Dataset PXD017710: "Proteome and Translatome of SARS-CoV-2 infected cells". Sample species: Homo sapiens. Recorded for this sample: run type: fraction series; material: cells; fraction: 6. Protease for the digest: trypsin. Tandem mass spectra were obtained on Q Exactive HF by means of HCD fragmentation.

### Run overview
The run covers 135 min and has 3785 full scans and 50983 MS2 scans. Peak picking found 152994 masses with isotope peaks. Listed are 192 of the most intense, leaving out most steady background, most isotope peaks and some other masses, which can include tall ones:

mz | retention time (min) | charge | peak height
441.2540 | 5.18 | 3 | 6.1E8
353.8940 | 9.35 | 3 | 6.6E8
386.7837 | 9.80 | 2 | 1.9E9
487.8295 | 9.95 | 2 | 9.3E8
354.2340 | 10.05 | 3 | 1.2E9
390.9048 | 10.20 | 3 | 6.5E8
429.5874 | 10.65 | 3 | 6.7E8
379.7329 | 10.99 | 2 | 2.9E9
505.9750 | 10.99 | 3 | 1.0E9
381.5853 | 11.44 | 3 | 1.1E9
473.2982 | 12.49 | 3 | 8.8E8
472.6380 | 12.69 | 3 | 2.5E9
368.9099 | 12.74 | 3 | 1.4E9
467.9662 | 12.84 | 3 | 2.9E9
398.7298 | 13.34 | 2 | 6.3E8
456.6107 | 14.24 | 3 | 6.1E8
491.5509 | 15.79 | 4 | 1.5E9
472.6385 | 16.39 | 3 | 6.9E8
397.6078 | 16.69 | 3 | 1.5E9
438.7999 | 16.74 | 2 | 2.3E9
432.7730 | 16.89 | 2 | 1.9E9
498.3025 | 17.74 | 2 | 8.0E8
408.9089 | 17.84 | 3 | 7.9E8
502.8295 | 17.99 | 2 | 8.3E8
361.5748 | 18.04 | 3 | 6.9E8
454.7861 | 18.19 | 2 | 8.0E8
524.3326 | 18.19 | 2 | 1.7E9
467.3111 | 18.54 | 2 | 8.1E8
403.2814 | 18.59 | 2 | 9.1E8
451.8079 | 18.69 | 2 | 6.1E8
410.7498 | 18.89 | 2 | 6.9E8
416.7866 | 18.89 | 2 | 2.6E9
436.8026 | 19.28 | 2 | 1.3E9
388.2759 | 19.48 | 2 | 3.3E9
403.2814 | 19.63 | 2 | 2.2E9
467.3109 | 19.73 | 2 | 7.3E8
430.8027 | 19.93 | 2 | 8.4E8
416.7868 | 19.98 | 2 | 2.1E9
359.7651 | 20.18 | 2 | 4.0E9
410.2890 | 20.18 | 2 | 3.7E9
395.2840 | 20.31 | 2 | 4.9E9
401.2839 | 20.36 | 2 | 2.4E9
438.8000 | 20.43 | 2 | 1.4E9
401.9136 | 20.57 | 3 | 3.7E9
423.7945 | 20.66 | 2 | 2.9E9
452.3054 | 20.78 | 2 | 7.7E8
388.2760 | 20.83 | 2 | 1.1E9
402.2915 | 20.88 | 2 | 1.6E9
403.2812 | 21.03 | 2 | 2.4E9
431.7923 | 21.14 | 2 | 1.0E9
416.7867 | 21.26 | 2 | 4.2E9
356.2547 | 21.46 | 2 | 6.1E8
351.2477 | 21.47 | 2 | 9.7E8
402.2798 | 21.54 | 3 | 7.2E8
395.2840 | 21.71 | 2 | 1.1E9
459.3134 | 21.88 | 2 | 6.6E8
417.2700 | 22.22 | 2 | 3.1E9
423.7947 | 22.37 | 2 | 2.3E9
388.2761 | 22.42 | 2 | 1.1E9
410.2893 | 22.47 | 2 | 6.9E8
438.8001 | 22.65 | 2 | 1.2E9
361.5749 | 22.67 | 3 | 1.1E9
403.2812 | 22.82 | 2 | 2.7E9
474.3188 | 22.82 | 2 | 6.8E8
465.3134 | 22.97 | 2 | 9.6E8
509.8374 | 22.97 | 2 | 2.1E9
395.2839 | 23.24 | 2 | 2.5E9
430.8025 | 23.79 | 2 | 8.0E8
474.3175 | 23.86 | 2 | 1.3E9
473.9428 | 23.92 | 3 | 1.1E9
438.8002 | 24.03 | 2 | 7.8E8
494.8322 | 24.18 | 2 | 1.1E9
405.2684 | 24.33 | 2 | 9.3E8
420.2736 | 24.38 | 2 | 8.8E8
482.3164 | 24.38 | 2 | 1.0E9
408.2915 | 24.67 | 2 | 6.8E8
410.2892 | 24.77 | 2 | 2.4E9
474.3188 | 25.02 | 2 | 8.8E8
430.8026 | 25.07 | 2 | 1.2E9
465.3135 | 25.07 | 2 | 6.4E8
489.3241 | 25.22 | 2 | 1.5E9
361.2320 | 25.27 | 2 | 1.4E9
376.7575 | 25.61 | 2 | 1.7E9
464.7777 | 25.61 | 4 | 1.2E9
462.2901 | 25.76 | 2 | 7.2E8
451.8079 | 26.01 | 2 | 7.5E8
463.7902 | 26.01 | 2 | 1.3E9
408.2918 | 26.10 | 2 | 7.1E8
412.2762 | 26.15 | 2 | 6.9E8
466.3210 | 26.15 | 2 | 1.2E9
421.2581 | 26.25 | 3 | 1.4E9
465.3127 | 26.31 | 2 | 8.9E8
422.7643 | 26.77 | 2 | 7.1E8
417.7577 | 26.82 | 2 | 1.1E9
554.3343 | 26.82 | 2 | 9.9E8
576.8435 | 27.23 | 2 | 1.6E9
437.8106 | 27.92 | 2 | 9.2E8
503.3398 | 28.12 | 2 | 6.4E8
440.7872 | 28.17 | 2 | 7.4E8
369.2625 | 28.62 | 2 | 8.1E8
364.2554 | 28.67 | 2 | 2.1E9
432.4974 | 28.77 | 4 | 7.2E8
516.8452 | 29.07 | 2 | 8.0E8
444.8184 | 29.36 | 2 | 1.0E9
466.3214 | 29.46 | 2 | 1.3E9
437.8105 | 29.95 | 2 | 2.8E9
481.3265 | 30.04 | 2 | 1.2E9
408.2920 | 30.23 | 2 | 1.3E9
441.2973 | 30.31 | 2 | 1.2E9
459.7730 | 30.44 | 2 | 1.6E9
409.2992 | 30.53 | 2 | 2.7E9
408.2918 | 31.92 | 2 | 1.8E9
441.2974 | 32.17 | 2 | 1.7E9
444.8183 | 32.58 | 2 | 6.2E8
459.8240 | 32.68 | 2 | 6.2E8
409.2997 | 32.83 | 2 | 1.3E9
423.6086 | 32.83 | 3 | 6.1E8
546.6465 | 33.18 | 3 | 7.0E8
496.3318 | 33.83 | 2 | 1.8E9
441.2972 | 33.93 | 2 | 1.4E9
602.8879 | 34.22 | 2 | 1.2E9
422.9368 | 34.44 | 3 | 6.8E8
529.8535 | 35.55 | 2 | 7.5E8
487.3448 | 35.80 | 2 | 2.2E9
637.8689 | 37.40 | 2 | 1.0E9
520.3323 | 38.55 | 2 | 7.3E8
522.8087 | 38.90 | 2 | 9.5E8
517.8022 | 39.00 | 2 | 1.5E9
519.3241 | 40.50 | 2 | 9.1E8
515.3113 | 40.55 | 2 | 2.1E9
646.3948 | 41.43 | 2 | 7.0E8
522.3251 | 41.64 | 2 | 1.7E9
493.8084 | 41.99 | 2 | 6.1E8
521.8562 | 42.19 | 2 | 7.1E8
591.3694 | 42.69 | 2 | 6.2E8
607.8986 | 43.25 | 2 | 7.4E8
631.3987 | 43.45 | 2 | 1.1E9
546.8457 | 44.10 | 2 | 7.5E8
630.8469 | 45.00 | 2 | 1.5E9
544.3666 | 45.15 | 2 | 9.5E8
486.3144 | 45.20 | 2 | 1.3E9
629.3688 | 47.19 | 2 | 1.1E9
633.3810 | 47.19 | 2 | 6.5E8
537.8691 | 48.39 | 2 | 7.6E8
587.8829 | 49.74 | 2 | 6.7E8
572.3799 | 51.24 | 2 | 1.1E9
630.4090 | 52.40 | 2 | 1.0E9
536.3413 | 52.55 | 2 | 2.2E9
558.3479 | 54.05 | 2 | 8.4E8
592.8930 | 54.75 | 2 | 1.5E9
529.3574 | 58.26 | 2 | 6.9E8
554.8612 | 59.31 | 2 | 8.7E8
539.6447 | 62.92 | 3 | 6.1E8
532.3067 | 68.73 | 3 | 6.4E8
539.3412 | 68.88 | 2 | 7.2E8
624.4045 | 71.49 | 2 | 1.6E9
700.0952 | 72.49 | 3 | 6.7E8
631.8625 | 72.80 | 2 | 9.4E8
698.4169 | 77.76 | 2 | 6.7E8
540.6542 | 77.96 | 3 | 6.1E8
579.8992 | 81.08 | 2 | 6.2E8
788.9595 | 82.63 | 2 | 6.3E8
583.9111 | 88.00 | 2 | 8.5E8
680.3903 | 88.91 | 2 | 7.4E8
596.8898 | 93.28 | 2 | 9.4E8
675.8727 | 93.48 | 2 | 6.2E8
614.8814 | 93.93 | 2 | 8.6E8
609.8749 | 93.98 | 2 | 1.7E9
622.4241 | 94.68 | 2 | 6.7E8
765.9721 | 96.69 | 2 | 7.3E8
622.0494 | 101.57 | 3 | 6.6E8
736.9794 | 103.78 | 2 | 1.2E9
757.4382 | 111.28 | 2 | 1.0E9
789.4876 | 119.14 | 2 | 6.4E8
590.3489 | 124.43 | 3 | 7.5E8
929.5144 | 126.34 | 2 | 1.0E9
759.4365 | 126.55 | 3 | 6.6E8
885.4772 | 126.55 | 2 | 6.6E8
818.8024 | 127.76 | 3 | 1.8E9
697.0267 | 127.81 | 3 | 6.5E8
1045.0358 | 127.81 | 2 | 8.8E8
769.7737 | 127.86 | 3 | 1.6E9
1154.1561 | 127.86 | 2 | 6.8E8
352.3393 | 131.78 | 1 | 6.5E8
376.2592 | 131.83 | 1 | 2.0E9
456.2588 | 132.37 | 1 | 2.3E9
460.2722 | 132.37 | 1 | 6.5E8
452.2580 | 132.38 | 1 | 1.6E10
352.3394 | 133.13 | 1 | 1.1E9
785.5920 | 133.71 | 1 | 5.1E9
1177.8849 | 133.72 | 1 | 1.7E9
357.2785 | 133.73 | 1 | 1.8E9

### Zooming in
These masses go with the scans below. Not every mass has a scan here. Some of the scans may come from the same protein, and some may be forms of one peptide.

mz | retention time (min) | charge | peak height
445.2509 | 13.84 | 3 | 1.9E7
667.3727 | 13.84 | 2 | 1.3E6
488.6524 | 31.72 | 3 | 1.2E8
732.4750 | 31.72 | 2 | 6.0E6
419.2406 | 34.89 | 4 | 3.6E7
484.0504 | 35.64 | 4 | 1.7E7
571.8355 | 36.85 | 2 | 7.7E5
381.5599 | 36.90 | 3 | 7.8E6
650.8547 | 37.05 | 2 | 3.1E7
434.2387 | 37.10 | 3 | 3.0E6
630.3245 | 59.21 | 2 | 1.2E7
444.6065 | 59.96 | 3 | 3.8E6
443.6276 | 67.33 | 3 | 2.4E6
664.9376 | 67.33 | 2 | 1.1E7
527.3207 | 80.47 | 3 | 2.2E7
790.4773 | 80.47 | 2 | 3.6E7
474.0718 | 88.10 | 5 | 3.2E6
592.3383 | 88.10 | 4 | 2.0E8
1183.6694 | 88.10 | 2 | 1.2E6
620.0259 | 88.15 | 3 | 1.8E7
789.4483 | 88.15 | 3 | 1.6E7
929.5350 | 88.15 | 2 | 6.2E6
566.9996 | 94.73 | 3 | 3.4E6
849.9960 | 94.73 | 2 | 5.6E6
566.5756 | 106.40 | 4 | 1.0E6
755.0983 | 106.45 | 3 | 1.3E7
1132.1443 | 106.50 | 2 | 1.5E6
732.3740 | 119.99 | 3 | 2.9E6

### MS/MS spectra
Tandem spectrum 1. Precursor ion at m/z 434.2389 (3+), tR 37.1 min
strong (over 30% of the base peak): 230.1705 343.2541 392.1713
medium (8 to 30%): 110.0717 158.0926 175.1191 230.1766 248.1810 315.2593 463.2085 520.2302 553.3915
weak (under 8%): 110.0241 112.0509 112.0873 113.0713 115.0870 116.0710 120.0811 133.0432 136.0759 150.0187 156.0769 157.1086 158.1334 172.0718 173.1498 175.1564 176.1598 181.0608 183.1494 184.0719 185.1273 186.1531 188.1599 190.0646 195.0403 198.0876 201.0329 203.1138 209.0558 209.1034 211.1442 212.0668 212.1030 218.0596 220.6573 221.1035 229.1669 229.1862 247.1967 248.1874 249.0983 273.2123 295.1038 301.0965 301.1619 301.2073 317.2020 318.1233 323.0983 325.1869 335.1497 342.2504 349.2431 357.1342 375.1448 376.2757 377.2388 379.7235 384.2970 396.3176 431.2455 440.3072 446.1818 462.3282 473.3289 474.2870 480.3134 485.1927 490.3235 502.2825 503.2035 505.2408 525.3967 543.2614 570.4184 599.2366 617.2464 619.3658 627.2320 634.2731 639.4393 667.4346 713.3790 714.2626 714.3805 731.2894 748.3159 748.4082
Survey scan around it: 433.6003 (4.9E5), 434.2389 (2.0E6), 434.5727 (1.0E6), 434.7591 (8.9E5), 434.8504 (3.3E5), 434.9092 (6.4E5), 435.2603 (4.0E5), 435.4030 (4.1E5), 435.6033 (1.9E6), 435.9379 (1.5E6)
Rank 1: (tmt)-IPLNNGAGC(cam)R (confidence 0.99)
Ions assigned:
175.1191,y1
335.1497,y2
392.1713,y3
463.2085,y4
520.2302,y5
634.2731,y6
748.3159,y7
343.2541,b1
440.3072,b2
553.3915,b3
667.4346,b4
157.1086,y1-H2O
158.0926,y1-NH3
318.1233,y2-NH3
375.1448,y3-NH3
446.1818,y4-NH3
503.2035,y5-NH3
617.2464,y6-NH3
731.2894,y7-NH3
315.2593,a1
525.3967,a3
639.4393,a4
172.0718,internal NG
183.1494,internal PL-CO
190.0646,internal GC(cam)-CO
211.1442,internal PL
218.0596,internal GC(cam)
325.1869,internal PLN
112.0873,Imm-R-NH3
133.0432,Imm-C(cam)
230.1705,tag ion

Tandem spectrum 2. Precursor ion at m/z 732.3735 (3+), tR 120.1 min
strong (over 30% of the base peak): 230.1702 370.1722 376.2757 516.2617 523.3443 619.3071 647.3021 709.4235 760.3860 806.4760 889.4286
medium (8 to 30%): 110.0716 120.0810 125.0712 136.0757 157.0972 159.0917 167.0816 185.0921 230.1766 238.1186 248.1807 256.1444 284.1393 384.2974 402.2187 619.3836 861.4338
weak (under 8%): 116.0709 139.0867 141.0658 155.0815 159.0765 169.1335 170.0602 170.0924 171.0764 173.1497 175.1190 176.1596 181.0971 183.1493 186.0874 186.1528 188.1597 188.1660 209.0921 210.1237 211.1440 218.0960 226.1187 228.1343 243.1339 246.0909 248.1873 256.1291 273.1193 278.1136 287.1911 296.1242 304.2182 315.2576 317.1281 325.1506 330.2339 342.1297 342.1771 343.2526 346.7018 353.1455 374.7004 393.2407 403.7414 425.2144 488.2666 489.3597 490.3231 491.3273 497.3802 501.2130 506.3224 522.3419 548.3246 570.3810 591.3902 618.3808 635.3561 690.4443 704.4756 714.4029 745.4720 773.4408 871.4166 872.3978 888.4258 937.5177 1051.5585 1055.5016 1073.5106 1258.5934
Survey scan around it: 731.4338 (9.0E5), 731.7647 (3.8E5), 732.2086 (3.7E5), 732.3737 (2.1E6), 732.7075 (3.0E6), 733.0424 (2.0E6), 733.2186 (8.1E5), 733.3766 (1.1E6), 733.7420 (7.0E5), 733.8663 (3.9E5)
Rank 1: (tmt)-GDNMLEPSANMPWFK(tmt) (confidence 0.99)
Ions assigned:
376.2757,y1
523.3443,y2
709.4235,y3
806.4760,y4
403.7414,y4^2
937.5177,y5
1051.5585,y6
287.1911,b1
402.2187,b2
516.2617,b3
647.3021,b4
760.3860,b5
889.4286,b6
1073.5106,b8
1258.5934,b10
506.3224,y2-NH3
346.7018,y3-NH3^2
871.4166,b6-H2O
872.3978,b6-NH3
1055.5016,b8-H2O
488.2666,a3
619.3071,a4
861.4338,a6
141.0658,internal SA-H2O
157.0972,internal PS-CO
159.0765,internal SA
167.0816,internal PS-H2O
185.0921,internal PS
186.0874,internal AN
218.0960,internal NM-CO
238.1186,internal PSA-H2O
243.1339,internal LE
246.0909,internal NM
256.1291,internal PSA
256.1444,internal PW-CO
273.1193,internal SAN
284.1393,internal PW
317.1281,internal ANM
370.1722,internal PSAN
501.2130,internal PSANM
120.0810,Imm-F
159.0917,Imm-W
230.1702,tag ion

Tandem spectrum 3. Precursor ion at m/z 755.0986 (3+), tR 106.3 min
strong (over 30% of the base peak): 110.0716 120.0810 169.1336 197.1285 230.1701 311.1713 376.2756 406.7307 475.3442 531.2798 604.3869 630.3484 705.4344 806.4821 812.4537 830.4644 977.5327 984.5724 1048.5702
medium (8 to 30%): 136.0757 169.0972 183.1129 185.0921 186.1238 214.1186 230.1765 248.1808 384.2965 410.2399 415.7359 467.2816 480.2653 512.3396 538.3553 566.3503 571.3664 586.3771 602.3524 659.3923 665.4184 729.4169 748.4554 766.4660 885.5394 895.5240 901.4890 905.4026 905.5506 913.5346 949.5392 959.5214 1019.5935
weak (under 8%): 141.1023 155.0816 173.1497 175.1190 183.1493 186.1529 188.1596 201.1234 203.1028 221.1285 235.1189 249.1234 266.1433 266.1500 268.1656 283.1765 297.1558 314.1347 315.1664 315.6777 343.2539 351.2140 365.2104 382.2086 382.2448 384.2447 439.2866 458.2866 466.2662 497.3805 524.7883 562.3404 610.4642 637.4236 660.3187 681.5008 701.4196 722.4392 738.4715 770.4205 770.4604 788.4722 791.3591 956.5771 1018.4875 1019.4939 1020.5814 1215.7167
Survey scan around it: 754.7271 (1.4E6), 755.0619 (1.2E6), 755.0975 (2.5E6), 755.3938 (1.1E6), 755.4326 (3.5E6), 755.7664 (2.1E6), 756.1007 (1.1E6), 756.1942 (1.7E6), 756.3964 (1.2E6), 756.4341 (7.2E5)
Rank 1: (tmt)-PGM(ox)VVTFAPVNVTTEVK(tmt) (confidence 0.90); alternatively (tmt)-P(ox)GMVVTFAPVNVTTEVK(tmt) (confidence 0.05)
Localization is not certain.
Ions assigned (top candidate):
376.2756,y1
475.3442,y2
604.3869,y3
705.4344,y4
806.4821,y5
905.5506,y6
1019.5935,y7
1215.7167,y9
384.2447,b2
531.2798,b3
630.3484,b4
729.4169,b5
830.4644,b6
977.5327,b7
1048.5702,b8
586.3771,y3-H2O
788.4722,y5-H2O
467.2816,b3-CH4SO
566.3503,b4-CH4SO
665.4184,b5-CH4SO
766.4660,b6-CH4SO
812.4537,b6-H2O
913.5346,b7-CH4SO
959.5214,b7-H2O
984.5724,b8-CH4SO
602.3524,a4
701.4196,a5
949.5392,a7
1020.5814,a8
141.1023,internal AP-CO
169.0972,internal AP
169.1336,internal PV-CO
183.1129,internal VT-H2O
185.0921,internal TT-H2O
186.1238,internal VN-CO
197.1285,internal PV
201.1234,internal VT
203.1028,internal TT
214.1186,internal VN
221.1285,internal TF-CO
249.1234,internal TF
268.1656,internal APV
297.1558,internal NVT-H2O
311.1713,internal PVN
315.1664,internal NVT
382.2086,internal APVN
410.2399,internal PVNV
120.0810,Imm-F
230.1701,tag ion

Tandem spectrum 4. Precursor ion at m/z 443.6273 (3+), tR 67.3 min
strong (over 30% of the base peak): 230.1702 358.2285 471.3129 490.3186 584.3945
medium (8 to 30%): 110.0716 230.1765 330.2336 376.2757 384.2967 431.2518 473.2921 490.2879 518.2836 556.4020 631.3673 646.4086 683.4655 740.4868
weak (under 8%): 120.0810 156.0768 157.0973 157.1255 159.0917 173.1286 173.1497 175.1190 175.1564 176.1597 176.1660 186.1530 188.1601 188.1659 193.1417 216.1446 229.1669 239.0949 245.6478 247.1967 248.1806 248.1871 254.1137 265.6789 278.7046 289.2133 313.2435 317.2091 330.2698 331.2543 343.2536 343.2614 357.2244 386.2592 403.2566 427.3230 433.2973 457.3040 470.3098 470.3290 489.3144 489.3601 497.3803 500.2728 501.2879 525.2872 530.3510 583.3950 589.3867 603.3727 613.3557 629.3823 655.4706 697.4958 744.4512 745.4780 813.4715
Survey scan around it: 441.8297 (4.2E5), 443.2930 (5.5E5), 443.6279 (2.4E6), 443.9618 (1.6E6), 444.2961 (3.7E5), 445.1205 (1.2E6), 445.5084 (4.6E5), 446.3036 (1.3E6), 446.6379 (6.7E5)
Rank 1: (tmt)-QLIVGVNK(tmt) (confidence 0.98)
Ions assigned:
376.2757,y1
490.3186,y2
589.3867,y3
646.4086,y4
745.4780,y5
358.2285,b1
471.3129,b2
584.3945,b3
683.4655,b4
740.4868,b5
473.2921,y2-NH3
629.3823,y4-NH3
330.2336,a1
556.4020,a3
655.4706,a4
157.0973,internal VG
230.1702,tag ion

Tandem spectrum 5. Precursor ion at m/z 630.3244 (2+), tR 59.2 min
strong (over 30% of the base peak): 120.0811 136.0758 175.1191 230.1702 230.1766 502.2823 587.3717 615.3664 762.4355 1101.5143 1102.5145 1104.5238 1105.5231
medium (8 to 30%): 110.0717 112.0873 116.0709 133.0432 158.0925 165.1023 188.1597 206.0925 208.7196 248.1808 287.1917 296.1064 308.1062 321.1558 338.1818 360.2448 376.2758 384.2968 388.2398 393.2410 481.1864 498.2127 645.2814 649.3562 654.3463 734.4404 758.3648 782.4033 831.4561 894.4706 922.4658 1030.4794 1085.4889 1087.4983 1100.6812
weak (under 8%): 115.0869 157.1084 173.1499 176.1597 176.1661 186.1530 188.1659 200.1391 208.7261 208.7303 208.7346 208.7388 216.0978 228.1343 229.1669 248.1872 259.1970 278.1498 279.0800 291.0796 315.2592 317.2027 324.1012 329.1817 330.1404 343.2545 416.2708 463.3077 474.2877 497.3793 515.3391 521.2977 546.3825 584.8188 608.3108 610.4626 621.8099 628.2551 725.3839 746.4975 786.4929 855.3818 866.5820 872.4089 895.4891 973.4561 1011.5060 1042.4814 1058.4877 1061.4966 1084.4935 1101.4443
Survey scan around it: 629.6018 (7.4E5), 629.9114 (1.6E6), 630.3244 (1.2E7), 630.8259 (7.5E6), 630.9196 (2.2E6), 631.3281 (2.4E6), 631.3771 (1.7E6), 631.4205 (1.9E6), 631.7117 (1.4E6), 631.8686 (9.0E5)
Rank 1: (tmt)-GTNLFC(cam)YR (confidence 0.99)
Ions assigned:
175.1191,y1
338.1818,y2
498.2127,y3
645.2814,y4
758.3648,y5
872.4089,y6
973.4561,y7
287.1917,b1
388.2398,b2
502.2823,b3
615.3664,b4
762.4355,b5
922.4658,b6
157.1084,y1-H2O
158.0925,y1-NH3
321.1558,y2-NH3
481.1864,y3-NH3
628.2551,y4-NH3
855.3818,y6-NH3
259.1970,a1
360.2448,a2
474.2877,a3
587.3717,a4
734.4404,a5
894.4706,a6
621.8099,precursor-NH3^2
200.1391,internal NL-CO
216.0978,internal TN
228.1343,internal NL
296.1064,internal C(cam)Y-CO
308.1062,internal FC(cam)
324.1012,internal C(cam)Y
329.1817,internal TNL
112.0873,Imm-R-NH3
120.0811,Imm-F
133.0432,Imm-C(cam)
136.0758,Imm-Y
230.1702,tag ion

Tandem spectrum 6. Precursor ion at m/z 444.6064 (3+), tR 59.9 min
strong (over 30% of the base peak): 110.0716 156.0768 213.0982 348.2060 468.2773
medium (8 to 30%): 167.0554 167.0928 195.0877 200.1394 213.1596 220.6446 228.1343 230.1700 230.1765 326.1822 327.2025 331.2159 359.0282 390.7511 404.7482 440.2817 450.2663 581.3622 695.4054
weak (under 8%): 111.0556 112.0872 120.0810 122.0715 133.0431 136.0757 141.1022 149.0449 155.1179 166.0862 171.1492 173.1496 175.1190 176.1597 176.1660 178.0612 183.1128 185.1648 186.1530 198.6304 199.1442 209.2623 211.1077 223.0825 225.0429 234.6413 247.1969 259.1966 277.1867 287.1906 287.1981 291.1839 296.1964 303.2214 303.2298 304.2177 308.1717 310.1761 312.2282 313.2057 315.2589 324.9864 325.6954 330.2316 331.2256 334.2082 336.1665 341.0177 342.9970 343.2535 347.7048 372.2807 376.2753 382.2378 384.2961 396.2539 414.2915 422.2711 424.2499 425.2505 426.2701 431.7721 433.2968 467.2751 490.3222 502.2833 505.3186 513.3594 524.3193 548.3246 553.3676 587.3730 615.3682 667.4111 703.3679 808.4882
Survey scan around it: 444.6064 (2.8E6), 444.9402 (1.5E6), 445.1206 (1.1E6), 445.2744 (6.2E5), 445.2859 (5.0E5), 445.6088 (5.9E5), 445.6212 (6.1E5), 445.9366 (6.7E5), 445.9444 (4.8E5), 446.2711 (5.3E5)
Rank 1: (tmt)-THINIVVIGH (confidence 0.99)
Ions assigned:
156.0768,y1
213.0982,y2
326.1822,y3
425.2505,y4
524.3193,y5
331.2159,b1
468.2773,b2
234.6413,b2^2
581.3622,b3
291.1839,b3^2
695.4054,b4
348.2060,b4^2
808.4882,b5
404.7482,b5^2
195.0877,y2-H2O
308.1717,y3-H2O
450.2663,b2-H2O
303.2214,a1
440.2817,a2
553.3676,a3
667.4111,a4
171.1492,internal VV-CO
185.1648,internal IV-CO
199.1442,internal VV
200.1394,internal IN-CO
213.1596,internal IV
228.1343,internal IN
312.2282,internal IVV
327.2025,internal NIV
426.2701,internal NIVV
110.0716,Imm-H
230.1700,tag ion

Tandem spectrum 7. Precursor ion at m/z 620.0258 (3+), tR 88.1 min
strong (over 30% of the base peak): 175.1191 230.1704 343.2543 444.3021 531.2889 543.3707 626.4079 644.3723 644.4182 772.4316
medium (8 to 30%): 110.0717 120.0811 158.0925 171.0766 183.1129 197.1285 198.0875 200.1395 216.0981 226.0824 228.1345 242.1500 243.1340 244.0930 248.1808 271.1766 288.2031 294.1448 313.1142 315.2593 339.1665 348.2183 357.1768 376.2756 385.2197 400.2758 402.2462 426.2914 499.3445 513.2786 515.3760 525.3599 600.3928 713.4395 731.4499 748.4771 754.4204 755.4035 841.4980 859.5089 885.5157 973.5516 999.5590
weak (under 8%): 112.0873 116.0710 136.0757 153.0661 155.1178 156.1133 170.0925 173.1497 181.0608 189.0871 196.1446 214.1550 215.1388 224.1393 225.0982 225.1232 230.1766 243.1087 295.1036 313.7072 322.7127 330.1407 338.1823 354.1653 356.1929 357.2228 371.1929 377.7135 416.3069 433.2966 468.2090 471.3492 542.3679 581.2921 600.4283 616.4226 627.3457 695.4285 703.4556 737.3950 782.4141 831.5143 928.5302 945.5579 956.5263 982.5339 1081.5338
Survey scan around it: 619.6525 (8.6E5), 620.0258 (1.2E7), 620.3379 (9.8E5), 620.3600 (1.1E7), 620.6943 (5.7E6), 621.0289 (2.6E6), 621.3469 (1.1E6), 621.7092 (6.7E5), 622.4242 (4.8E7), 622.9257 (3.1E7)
Rank 1: (tmt)-LTVTSQNLQLENLR (confidence 0.99)
Ions assigned:
175.1191,y1
288.2031,y2
402.2462,y3
531.2889,y4
644.3723,y5
772.4316,y6
885.5157,y7
999.5590,y8
343.2543,b1
444.3021,b2
543.3707,b3
644.4182,b4
731.4499,b5
859.5089,b6
973.5516,b7
158.0925,y1-NH3
271.1766,y2-NH3
385.2197,y3-NH3
513.2786,y4-H2O
627.3457,y5-NH3
754.4204,y6-H2O
755.4035,y6-NH3
377.7135,y6-H2O^2
982.5339,y8-NH3
426.2914,b2-H2O
525.3599,b3-H2O
626.4079,b4-H2O
713.4395,b5-H2O
841.4980,b6-H2O
956.5263,b7-NH3
315.2593,a1
416.3069,a2
515.3760,a3
616.4226,a4
703.4556,a5
831.5143,a6
945.5579,a7
171.0766,internal TS-H2O
189.0871,internal TS
198.0875,internal SQ-H2O
200.1395,internal NL-CO
214.1550,internal LQ-CO
215.1388,internal LE-CO
216.0981,internal SQ
225.1232,internal LE-H2O
226.0824,internal EN-H2O
228.1345,internal NL
242.1500,internal LQ
243.1087,internal QN
243.1340,internal LE
244.0930,internal EN
330.1407,internal SQN
339.1665,internal LEN-H2O
356.1929,internal QNL
357.1768,internal LEN
371.1929,internal QLE
112.0873,Imm-R-NH3
230.1704,tag ion

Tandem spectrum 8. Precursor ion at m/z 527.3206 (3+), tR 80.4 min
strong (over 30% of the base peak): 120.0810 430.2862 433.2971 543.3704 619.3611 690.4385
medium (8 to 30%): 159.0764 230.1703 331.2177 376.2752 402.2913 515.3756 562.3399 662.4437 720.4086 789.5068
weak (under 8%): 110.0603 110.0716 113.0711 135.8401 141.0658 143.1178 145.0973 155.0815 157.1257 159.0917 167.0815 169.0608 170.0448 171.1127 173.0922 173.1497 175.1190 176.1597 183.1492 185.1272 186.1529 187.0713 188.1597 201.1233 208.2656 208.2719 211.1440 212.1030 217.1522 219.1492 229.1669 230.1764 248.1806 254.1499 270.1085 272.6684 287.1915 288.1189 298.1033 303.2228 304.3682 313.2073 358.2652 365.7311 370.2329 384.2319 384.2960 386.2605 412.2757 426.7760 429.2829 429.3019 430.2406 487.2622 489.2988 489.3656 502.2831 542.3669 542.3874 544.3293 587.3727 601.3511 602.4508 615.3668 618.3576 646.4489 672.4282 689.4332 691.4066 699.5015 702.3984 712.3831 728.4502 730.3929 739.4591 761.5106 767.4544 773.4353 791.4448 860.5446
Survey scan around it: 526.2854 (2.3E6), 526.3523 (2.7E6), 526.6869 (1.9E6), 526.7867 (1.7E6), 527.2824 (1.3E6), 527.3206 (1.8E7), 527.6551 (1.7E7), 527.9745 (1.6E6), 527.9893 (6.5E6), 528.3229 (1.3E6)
Rank 1: (tmt)-TVIFVATGEGK(tmt) (confidence 0.99)
Ions assigned:
376.2752,y1
433.2971,y2
217.1522,y2^2
562.3399,y3
619.3611,y4
720.4086,y5
791.4448,y6
331.2177,b1
430.2862,b2
543.3704,b3
690.4385,b4
789.5068,b5
860.5446,b6
358.2652,y1-H2O
544.3293,y3-H2O
272.6684,y3-H2O^2
601.3511,y4-H2O
702.3984,y5-H2O
773.4353,y6-H2O
412.2757,b2-H2O
672.4282,b4-H2O
303.2228,a1
402.2913,a2
515.3756,a3
662.4437,a4
761.5106,a5
141.0658,internal TG-H2O
143.1178,internal VA-CO
145.0973,internal AT-CO
155.0815,internal AT-H2O
159.0764,internal TG
169.0608,internal GE-H2O
171.1127,internal VA
173.0922,internal AT
187.0713,internal GE
270.1085,internal TGE-H2O
288.1189,internal TGE
120.0810,Imm-F
230.1703,tag ion

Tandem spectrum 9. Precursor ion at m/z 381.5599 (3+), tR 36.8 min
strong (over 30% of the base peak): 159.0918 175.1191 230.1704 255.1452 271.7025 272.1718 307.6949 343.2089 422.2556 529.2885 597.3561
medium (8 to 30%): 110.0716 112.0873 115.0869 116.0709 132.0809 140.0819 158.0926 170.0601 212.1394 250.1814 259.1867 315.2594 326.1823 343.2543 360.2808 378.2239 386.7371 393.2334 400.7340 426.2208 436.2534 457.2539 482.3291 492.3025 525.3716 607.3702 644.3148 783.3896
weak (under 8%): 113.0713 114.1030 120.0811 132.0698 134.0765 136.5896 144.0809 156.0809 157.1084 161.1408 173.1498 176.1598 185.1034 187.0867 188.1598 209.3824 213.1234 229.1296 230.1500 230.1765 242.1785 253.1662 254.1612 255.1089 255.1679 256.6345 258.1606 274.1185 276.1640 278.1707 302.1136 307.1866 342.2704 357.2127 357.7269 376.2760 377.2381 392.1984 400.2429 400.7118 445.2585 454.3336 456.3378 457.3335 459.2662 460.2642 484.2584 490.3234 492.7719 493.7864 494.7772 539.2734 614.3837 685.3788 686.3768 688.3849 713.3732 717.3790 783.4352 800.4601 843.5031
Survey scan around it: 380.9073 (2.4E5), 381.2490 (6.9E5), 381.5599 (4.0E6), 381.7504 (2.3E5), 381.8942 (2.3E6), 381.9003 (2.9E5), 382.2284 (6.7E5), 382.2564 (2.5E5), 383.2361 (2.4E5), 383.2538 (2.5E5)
Rank 1: (tmt)-LRDWAPR (confidence 0.99)
Ions assigned:
175.1191,y1
272.1718,y2
136.5896,y2^2
343.2089,y3
529.2885,y4
644.3148,y5
400.7118,y6^2
343.2543,b1
250.1814,b2^2
614.3837,b3
307.6949,b3^2
800.4601,b4
400.7340,b4^2
436.2534,b5^2
157.1084,y1-H2O
158.0926,y1-NH3
254.1612,y2-H2O
255.1452,y2-NH3
326.1823,y3-NH3
256.6345,y4-NH3^2
783.3896,y6-NH3
392.1984,y6-NH3^2
482.3291,b2-NH3
597.3561,b3-NH3
783.4352,b4-NH3
315.2594,a1
274.1185,internal DW-CO
302.1136,internal DW
112.0873,Imm-R-NH3
159.0918,Imm-W
230.1704,tag ion

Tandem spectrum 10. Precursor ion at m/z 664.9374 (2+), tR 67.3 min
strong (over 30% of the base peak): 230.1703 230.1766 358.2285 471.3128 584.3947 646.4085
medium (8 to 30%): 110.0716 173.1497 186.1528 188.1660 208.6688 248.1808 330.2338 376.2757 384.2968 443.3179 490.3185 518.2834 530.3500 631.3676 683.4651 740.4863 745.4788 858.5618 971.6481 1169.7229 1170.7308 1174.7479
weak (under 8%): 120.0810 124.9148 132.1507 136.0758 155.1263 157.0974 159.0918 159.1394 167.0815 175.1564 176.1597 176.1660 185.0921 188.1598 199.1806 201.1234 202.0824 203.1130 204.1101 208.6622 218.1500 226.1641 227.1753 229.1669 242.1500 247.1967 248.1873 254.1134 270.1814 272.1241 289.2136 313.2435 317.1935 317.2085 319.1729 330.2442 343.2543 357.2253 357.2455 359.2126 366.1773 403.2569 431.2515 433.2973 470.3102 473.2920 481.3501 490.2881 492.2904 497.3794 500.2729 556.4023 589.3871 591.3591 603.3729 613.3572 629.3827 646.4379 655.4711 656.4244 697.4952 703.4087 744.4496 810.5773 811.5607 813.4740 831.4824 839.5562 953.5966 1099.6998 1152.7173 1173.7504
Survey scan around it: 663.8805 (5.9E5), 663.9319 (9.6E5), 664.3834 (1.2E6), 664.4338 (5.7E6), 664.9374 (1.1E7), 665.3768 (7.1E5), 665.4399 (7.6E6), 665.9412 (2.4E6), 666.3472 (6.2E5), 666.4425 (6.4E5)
The same neutral mass as scan 4, in a different charge state and at about the same time. Recurring here: scan 4's b3, b4, b5, y1, y2, y3, y4 and y5.
Rank 1: (tmt)-QLIVGVNK(tmt) (confidence 0.98)
Ions assigned:
376.2757,y1
490.3185,y2
589.3871,y3
646.4085,y4
745.4788,y5
858.5618,y6
971.6481,y7
358.2285,b1
471.3128,b2
584.3947,b3
683.4651,b4
740.4863,b5
839.5562,b6
953.5966,b7
473.2920,y2-NH3
629.3827,y4-NH3
330.2338,a1
443.3179,a2
556.4023,a3
655.4711,a4
811.5607,a6
656.4244,precursor-NH3^2
157.0974,internal VG
199.1806,internal LI-CO
227.1753,internal LI
270.1814,internal IVG
230.1703,tag ion

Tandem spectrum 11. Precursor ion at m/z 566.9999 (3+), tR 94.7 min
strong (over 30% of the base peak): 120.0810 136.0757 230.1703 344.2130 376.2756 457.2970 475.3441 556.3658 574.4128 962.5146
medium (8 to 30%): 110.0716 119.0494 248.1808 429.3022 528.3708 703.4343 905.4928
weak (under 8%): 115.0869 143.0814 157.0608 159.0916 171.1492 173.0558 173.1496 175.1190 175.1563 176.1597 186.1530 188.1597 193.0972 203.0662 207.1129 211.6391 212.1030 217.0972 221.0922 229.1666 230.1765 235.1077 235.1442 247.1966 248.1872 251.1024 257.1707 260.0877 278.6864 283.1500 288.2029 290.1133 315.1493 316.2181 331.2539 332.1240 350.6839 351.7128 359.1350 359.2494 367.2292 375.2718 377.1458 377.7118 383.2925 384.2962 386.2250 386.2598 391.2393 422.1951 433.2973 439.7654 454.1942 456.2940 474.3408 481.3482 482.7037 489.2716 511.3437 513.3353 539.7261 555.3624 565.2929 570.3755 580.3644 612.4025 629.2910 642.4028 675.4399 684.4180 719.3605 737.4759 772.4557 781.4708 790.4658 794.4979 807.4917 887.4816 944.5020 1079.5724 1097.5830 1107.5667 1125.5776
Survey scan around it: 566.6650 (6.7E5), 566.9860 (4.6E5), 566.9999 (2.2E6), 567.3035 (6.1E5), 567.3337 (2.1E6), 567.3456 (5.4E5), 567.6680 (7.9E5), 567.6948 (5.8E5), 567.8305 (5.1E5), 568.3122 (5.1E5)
Rank 1: (tmt)-NLVFSDGYVVK(tmt) (confidence 0.99)
Ions assigned:
376.2756,y1
475.3441,y2
574.4128,y3
737.4759,y4
794.4979,y5
344.2130,b1
457.2970,b2
556.3658,b3
703.4343,b4
790.4658,b5
905.4928,b6
962.5146,b7
1125.5776,b8
359.2494,y1-NH3
772.4557,b5-H2O
887.4816,b6-H2O
944.5020,b7-H2O
1107.5667,b8-H2O
316.2181,a1
429.3022,a2
528.3708,a3
675.4399,a4
1097.5830,a8
173.0558,internal DG
193.0972,internal GY-CO
203.0662,internal SD
207.1129,internal FS-CO
217.0972,internal FS-H2O
221.0922,internal GY
235.1077,internal FS
260.0877,internal SDG
120.0810,Imm-F
136.0757,Imm-Y
230.1703,tag ion

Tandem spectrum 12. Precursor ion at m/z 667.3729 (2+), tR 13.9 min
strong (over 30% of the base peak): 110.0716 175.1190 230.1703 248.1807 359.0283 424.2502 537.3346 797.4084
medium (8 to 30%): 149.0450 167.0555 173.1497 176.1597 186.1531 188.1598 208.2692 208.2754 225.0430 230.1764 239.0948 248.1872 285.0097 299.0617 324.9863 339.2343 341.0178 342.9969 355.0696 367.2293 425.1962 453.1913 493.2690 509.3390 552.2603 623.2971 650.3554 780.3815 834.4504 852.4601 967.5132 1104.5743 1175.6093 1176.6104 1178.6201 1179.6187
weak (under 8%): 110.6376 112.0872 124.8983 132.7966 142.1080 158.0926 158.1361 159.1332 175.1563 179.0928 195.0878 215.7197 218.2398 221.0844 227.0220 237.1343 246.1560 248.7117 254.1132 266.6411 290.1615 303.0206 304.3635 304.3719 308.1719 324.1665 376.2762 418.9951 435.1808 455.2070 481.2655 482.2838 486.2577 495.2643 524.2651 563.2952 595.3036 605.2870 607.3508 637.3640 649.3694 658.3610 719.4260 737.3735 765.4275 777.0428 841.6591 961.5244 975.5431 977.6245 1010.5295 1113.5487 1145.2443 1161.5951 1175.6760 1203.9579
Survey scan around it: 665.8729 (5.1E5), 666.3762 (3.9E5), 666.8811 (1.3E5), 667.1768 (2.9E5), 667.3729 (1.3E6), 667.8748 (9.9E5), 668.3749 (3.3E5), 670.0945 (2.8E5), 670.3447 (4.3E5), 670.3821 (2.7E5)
Rank 1: (tmt)-HGIPMSHVAR (confidence 0.99)
Ions assigned:
175.1190,y1
246.1560,y2
482.2838,y4
797.4084,y7
967.5132,y9
367.2293,b1
424.2502,b2
537.3346,b3
765.4275,b5
852.4601,b6
495.2643,b7^2
158.0926,y1-NH3
780.3815,y7-NH3
834.4504,b6-H2O
486.2577,b7-H2O^2
339.2343,a1
509.3390,a3
658.3610,precursor-H2O^2
308.1719,internal HVA
324.1665,internal SHV
453.1913,internal PMSH
455.2070,internal MSHV
552.2603,internal PMSHV
623.2971,internal PMSHVA
110.0716,Imm-H
112.0872,Imm-R-NH3
230.1703,tag ion

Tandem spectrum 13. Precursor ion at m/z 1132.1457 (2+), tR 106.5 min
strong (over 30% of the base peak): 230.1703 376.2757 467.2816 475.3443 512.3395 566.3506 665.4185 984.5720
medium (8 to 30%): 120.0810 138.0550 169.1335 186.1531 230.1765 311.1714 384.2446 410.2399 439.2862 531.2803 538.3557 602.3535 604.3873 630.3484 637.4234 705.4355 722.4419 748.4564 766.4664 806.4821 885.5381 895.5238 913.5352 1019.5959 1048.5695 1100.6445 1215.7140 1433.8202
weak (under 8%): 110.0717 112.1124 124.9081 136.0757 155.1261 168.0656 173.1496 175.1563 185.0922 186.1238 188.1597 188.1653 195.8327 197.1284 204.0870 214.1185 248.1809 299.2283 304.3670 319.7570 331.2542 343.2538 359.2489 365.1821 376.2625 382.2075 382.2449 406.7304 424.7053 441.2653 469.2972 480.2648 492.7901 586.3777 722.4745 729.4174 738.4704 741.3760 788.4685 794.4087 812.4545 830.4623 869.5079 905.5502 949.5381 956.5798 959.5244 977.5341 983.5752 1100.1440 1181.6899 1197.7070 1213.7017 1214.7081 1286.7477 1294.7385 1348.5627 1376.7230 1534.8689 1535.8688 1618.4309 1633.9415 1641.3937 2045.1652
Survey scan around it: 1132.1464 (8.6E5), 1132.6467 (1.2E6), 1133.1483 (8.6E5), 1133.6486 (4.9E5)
The same neutral mass as scan 3, in a different charge state and at about the same time. Recurring here: that scan's y1, y2, y3, y4, y5, y6, y7 and y9.
Rank 1: (tmt)-PGM(ox)VVTFAPVNVTTEVK(tmt) (confidence 0.95)
Ions assigned:
376.2757,y1
475.3443,y2
604.3873,y3
705.4355,y4
806.4821,y5
905.5502,y6
1019.5959,y7
1215.7140,y9
1286.7477,y10
1433.8202,y11
1534.8689,y12
1633.9415,y13
384.2446,b2
531.2803,b3
630.3484,b4
729.4174,b5
830.4623,b6
977.5341,b7
1048.5695,b8
359.2489,y1-NH3
586.3777,y3-H2O
788.4685,y5-H2O
1100.6445,y8-H2O
1197.7070,y9-H2O
467.2816,b3-CH4SO
566.3506,b4-CH4SO
665.4185,b5-CH4SO
766.4664,b6-CH4SO
812.4545,b6-H2O
913.5352,b7-CH4SO
959.5244,b7-H2O
984.5720,b8-CH4SO
1294.7385,b11-CH4SO
299.2283,a1
602.3535,a4
949.5381,a7
1100.1440,precursor-CH4SO^2
311.1714,internal PVN
382.2075,internal APVN
410.2399,internal PVNV
120.0810,Imm-F
230.1703,tag ion

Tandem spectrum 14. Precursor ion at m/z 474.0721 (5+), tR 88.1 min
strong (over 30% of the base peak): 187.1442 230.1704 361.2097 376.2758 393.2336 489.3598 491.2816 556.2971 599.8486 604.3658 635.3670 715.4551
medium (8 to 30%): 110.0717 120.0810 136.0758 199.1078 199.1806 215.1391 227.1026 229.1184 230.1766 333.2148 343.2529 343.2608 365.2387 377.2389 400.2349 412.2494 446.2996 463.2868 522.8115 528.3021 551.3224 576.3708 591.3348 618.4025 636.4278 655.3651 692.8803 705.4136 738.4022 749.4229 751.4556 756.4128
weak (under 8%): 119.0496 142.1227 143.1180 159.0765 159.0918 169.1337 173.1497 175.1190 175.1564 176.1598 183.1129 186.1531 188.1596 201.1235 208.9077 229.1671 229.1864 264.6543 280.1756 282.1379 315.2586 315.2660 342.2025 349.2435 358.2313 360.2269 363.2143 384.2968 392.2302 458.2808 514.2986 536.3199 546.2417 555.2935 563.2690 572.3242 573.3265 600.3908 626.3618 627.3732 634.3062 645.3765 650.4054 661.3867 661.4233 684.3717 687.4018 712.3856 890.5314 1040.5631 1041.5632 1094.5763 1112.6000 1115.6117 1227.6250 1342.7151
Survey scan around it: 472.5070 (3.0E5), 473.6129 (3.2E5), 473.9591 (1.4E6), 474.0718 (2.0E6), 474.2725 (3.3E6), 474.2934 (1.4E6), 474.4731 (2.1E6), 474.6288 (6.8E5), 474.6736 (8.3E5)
Rank 1: (tmt)-YYVTIIDAPGHRDFIK(tmt) (confidence 0.99)
Ions assigned:
376.2758,y1
489.3598,y2
636.4278,y3
751.4556,y4
522.8115,y6^2
551.3224,y7^2
599.8486,y8^2
400.2349,y8^3
635.3670,y9^2
692.8803,y10^2
749.4229,y11^2
393.2336,b1
556.2971,b2
655.3651,b3
756.4128,b4
890.5314,y5-NH3
514.2986,y6-NH3^2
591.3348,y8-NH3^2
626.3618,y9-H2O^2
684.3717,y10-NH3^2
738.4022,b4-H2O
365.2387,a1
528.3021,a2
627.3732,a3
183.1129,internal VT-H2O
187.1442,internal TI-CO
201.1235,internal VT
215.1391,internal TI
229.1184,internal ID
342.2025,internal IID
563.2690,internal PGHRD
110.0717,Imm-H
120.0810,Imm-F
136.0758,Imm-Y
230.1704,tag ion

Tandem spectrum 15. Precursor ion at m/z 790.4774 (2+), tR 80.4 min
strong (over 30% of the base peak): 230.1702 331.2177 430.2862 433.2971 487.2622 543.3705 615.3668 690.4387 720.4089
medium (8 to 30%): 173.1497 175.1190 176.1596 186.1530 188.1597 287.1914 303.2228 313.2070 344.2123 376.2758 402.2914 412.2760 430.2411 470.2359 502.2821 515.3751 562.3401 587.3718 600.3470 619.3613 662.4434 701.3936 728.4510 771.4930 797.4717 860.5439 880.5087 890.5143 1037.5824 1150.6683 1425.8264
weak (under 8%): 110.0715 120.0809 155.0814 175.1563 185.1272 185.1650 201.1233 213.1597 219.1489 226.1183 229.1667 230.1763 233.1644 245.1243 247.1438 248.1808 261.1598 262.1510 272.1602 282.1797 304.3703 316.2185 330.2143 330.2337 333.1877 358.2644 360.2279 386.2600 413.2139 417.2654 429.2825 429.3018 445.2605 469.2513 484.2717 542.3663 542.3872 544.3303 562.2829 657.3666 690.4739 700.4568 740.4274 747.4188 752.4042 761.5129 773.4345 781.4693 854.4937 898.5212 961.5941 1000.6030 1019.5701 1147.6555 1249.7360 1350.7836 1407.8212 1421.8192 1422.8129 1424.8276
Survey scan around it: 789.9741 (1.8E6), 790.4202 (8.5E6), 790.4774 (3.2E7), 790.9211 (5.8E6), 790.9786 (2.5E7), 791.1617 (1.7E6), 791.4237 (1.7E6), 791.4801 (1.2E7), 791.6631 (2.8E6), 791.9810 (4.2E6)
The same neutral mass as scan 8, at another charge and at about the same time. Shared peaks include scan 8's b3, b4, b6, y1, y2, y3, y4 and y5.
Rank 1: (tmt)-TVIFVATGEGK(tmt) (confidence 0.99)
Ions assigned:
376.2758,y1
433.2971,y2
562.3401,y3
619.3613,y4
720.4089,y5
890.5143,y7
1037.5824,y8
1150.6683,y9
1249.7360,y10
331.2177,b1
430.2862,b2
543.3705,b3
690.4387,b4
860.5439,b6
961.5941,b7
1147.6555,b9
358.2644,y1-H2O
544.3303,y3-H2O
773.4345,y6-H2O
1019.5701,y8-H2O
412.2760,b2-H2O
771.4930,b5-H2O
1000.6030,b8-H2O
303.2228,a1
402.2914,a2
515.3751,a3
662.4434,a4
781.4693,precursor-H2O^2
185.1650,internal VI-CO
213.1597,internal VI
219.1489,internal FV-CO
233.1644,internal IF-CO
247.1438,internal FV
261.1598,internal IF
272.1602,internal VAT
360.2279,internal VIF
120.0809,Imm-F
230.1702,tag ion

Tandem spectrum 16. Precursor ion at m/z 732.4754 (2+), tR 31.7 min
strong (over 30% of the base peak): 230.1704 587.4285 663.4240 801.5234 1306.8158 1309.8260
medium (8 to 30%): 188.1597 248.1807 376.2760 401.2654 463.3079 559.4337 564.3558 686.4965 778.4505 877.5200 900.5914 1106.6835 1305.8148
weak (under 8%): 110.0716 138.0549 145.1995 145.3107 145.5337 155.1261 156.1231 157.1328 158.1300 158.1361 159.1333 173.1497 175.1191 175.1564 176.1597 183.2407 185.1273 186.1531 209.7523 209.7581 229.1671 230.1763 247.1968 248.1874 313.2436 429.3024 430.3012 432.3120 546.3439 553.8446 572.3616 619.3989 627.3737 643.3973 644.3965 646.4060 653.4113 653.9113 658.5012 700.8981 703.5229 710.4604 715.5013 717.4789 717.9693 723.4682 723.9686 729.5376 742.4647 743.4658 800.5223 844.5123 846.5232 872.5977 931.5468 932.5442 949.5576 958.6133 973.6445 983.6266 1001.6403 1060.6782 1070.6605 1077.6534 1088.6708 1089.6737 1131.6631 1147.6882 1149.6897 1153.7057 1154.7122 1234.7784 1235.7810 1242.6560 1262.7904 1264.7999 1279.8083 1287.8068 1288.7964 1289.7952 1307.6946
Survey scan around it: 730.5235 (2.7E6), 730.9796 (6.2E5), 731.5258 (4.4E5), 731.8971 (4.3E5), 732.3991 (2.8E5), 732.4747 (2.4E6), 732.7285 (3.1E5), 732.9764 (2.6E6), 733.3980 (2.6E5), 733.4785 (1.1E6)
Rank 1: (tmt)-K(tmt)VDVTSK(tmt) (confidence 0.99)
Ions assigned:
376.2760,y1
463.3079,y2
564.3558,y3
663.4240,y4
778.4505,y5
877.5200,y6
587.4285,b1
686.4965,b2
801.5234,b3
900.5914,b4
1001.6403,b5
1088.6708,b6
546.3439,y3-H2O
983.6266,b5-H2O
1070.6605,b6-H2O
559.4337,a1
658.5012,a2
872.5977,a4
973.6445,a5
1060.6782,a6
723.4682,precursor-H2O^2
230.1704,tag ion
723.9686,precursor-H2O^2 M+1
1089.6737,b6 M+1

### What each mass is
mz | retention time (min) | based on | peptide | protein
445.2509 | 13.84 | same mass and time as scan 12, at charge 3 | (tmt)-HGIPMSHVAR | ACP1
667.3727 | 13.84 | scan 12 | (tmt)-HGIPMSHVAR | ACP1
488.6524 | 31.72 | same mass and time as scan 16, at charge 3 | (tmt)-K(tmt)VDVTSK(tmt) | SH3GL1
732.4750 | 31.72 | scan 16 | (tmt)-K(tmt)VDVTSK(tmt) | SH3GL1
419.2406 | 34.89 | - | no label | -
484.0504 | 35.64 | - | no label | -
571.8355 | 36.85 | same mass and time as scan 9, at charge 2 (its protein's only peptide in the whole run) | (tmt)-LRDWAPR | GAMT (rests on one peptide)
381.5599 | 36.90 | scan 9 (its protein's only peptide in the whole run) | (tmt)-LRDWAPR | GAMT (rests on one peptide)
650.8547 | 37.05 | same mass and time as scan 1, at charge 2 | (tmt)-IPLNNGAGC(cam)R | ERGIC1
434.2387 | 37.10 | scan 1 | (tmt)-IPLNNGAGC(cam)R | ERGIC1
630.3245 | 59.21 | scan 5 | (tmt)-GTNLFC(cam)YR | RTKN
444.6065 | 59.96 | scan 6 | (tmt)-THINIVVIGH | EEF1A1 (or a close relative)
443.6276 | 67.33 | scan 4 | (tmt)-QLIVGVNK(tmt) | EEF1A1 (or a close relative)
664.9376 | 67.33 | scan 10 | (tmt)-QLIVGVNK(tmt) | EEF1A1 (or a close relative)
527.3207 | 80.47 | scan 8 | (tmt)-TVIFVATGEGK(tmt) | PGLS
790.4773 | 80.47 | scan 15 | (tmt)-TVIFVATGEGK(tmt) | PGLS
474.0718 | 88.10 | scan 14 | (tmt)-YYVTIIDAPGHRDFIK(tmt) | EEF1A1 (or a close relative)
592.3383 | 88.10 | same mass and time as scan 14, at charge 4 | (tmt)-YYVTIIDAPGHRDFIK(tmt) | EEF1A1 (or a close relative)
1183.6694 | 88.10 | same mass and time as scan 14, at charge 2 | (tmt)-YYVTIIDAPGHRDFIK(tmt) | EEF1A1 (or a close relative)
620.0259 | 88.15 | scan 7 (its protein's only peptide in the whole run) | (tmt)-LTVTSQNLQLENLR | CD74 (rests on one peptide)
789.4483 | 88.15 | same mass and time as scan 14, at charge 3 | (tmt)-YYVTIIDAPGHRDFIK(tmt) | EEF1A1 (or a close relative)
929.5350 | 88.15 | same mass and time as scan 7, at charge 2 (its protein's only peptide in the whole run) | (tmt)-LTVTSQNLQLENLR | CD74 (rests on one peptide)
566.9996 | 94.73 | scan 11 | (tmt)-NLVFSDGYVVK(tmt) | RPS6KA1
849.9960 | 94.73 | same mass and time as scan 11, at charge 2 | (tmt)-NLVFSDGYVVK(tmt) | RPS6KA1
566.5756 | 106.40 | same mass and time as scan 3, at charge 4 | (tmt)-PGM(ox)VVTFAPVNVTTEVK(tmt) (site uncertain) | EEF1A1 (or a close relative)
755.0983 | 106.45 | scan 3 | (tmt)-PGM(ox)VVTFAPVNVTTEVK(tmt) (site uncertain) | EEF1A1 (or a close relative)
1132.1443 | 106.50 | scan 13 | (tmt)-PGM(ox)VVTFAPVNVTTEVK(tmt) | EEF1A1 (or a close relative)
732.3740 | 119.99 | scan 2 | (tmt)-GDNMLEPSANMPWFK(tmt) | EEF1A1 (or a close relative)

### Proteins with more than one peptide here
- Scans 2, 3, 4, 6, 10, 13 and 14: 5 peptides of Elongation factor 1-alpha 1 (EEF1A1, P68104). These scans cover residues 6-15, 85-100, 147-154, 198-212 and 274-290 of its 462 residues. Each could also come from a close relative.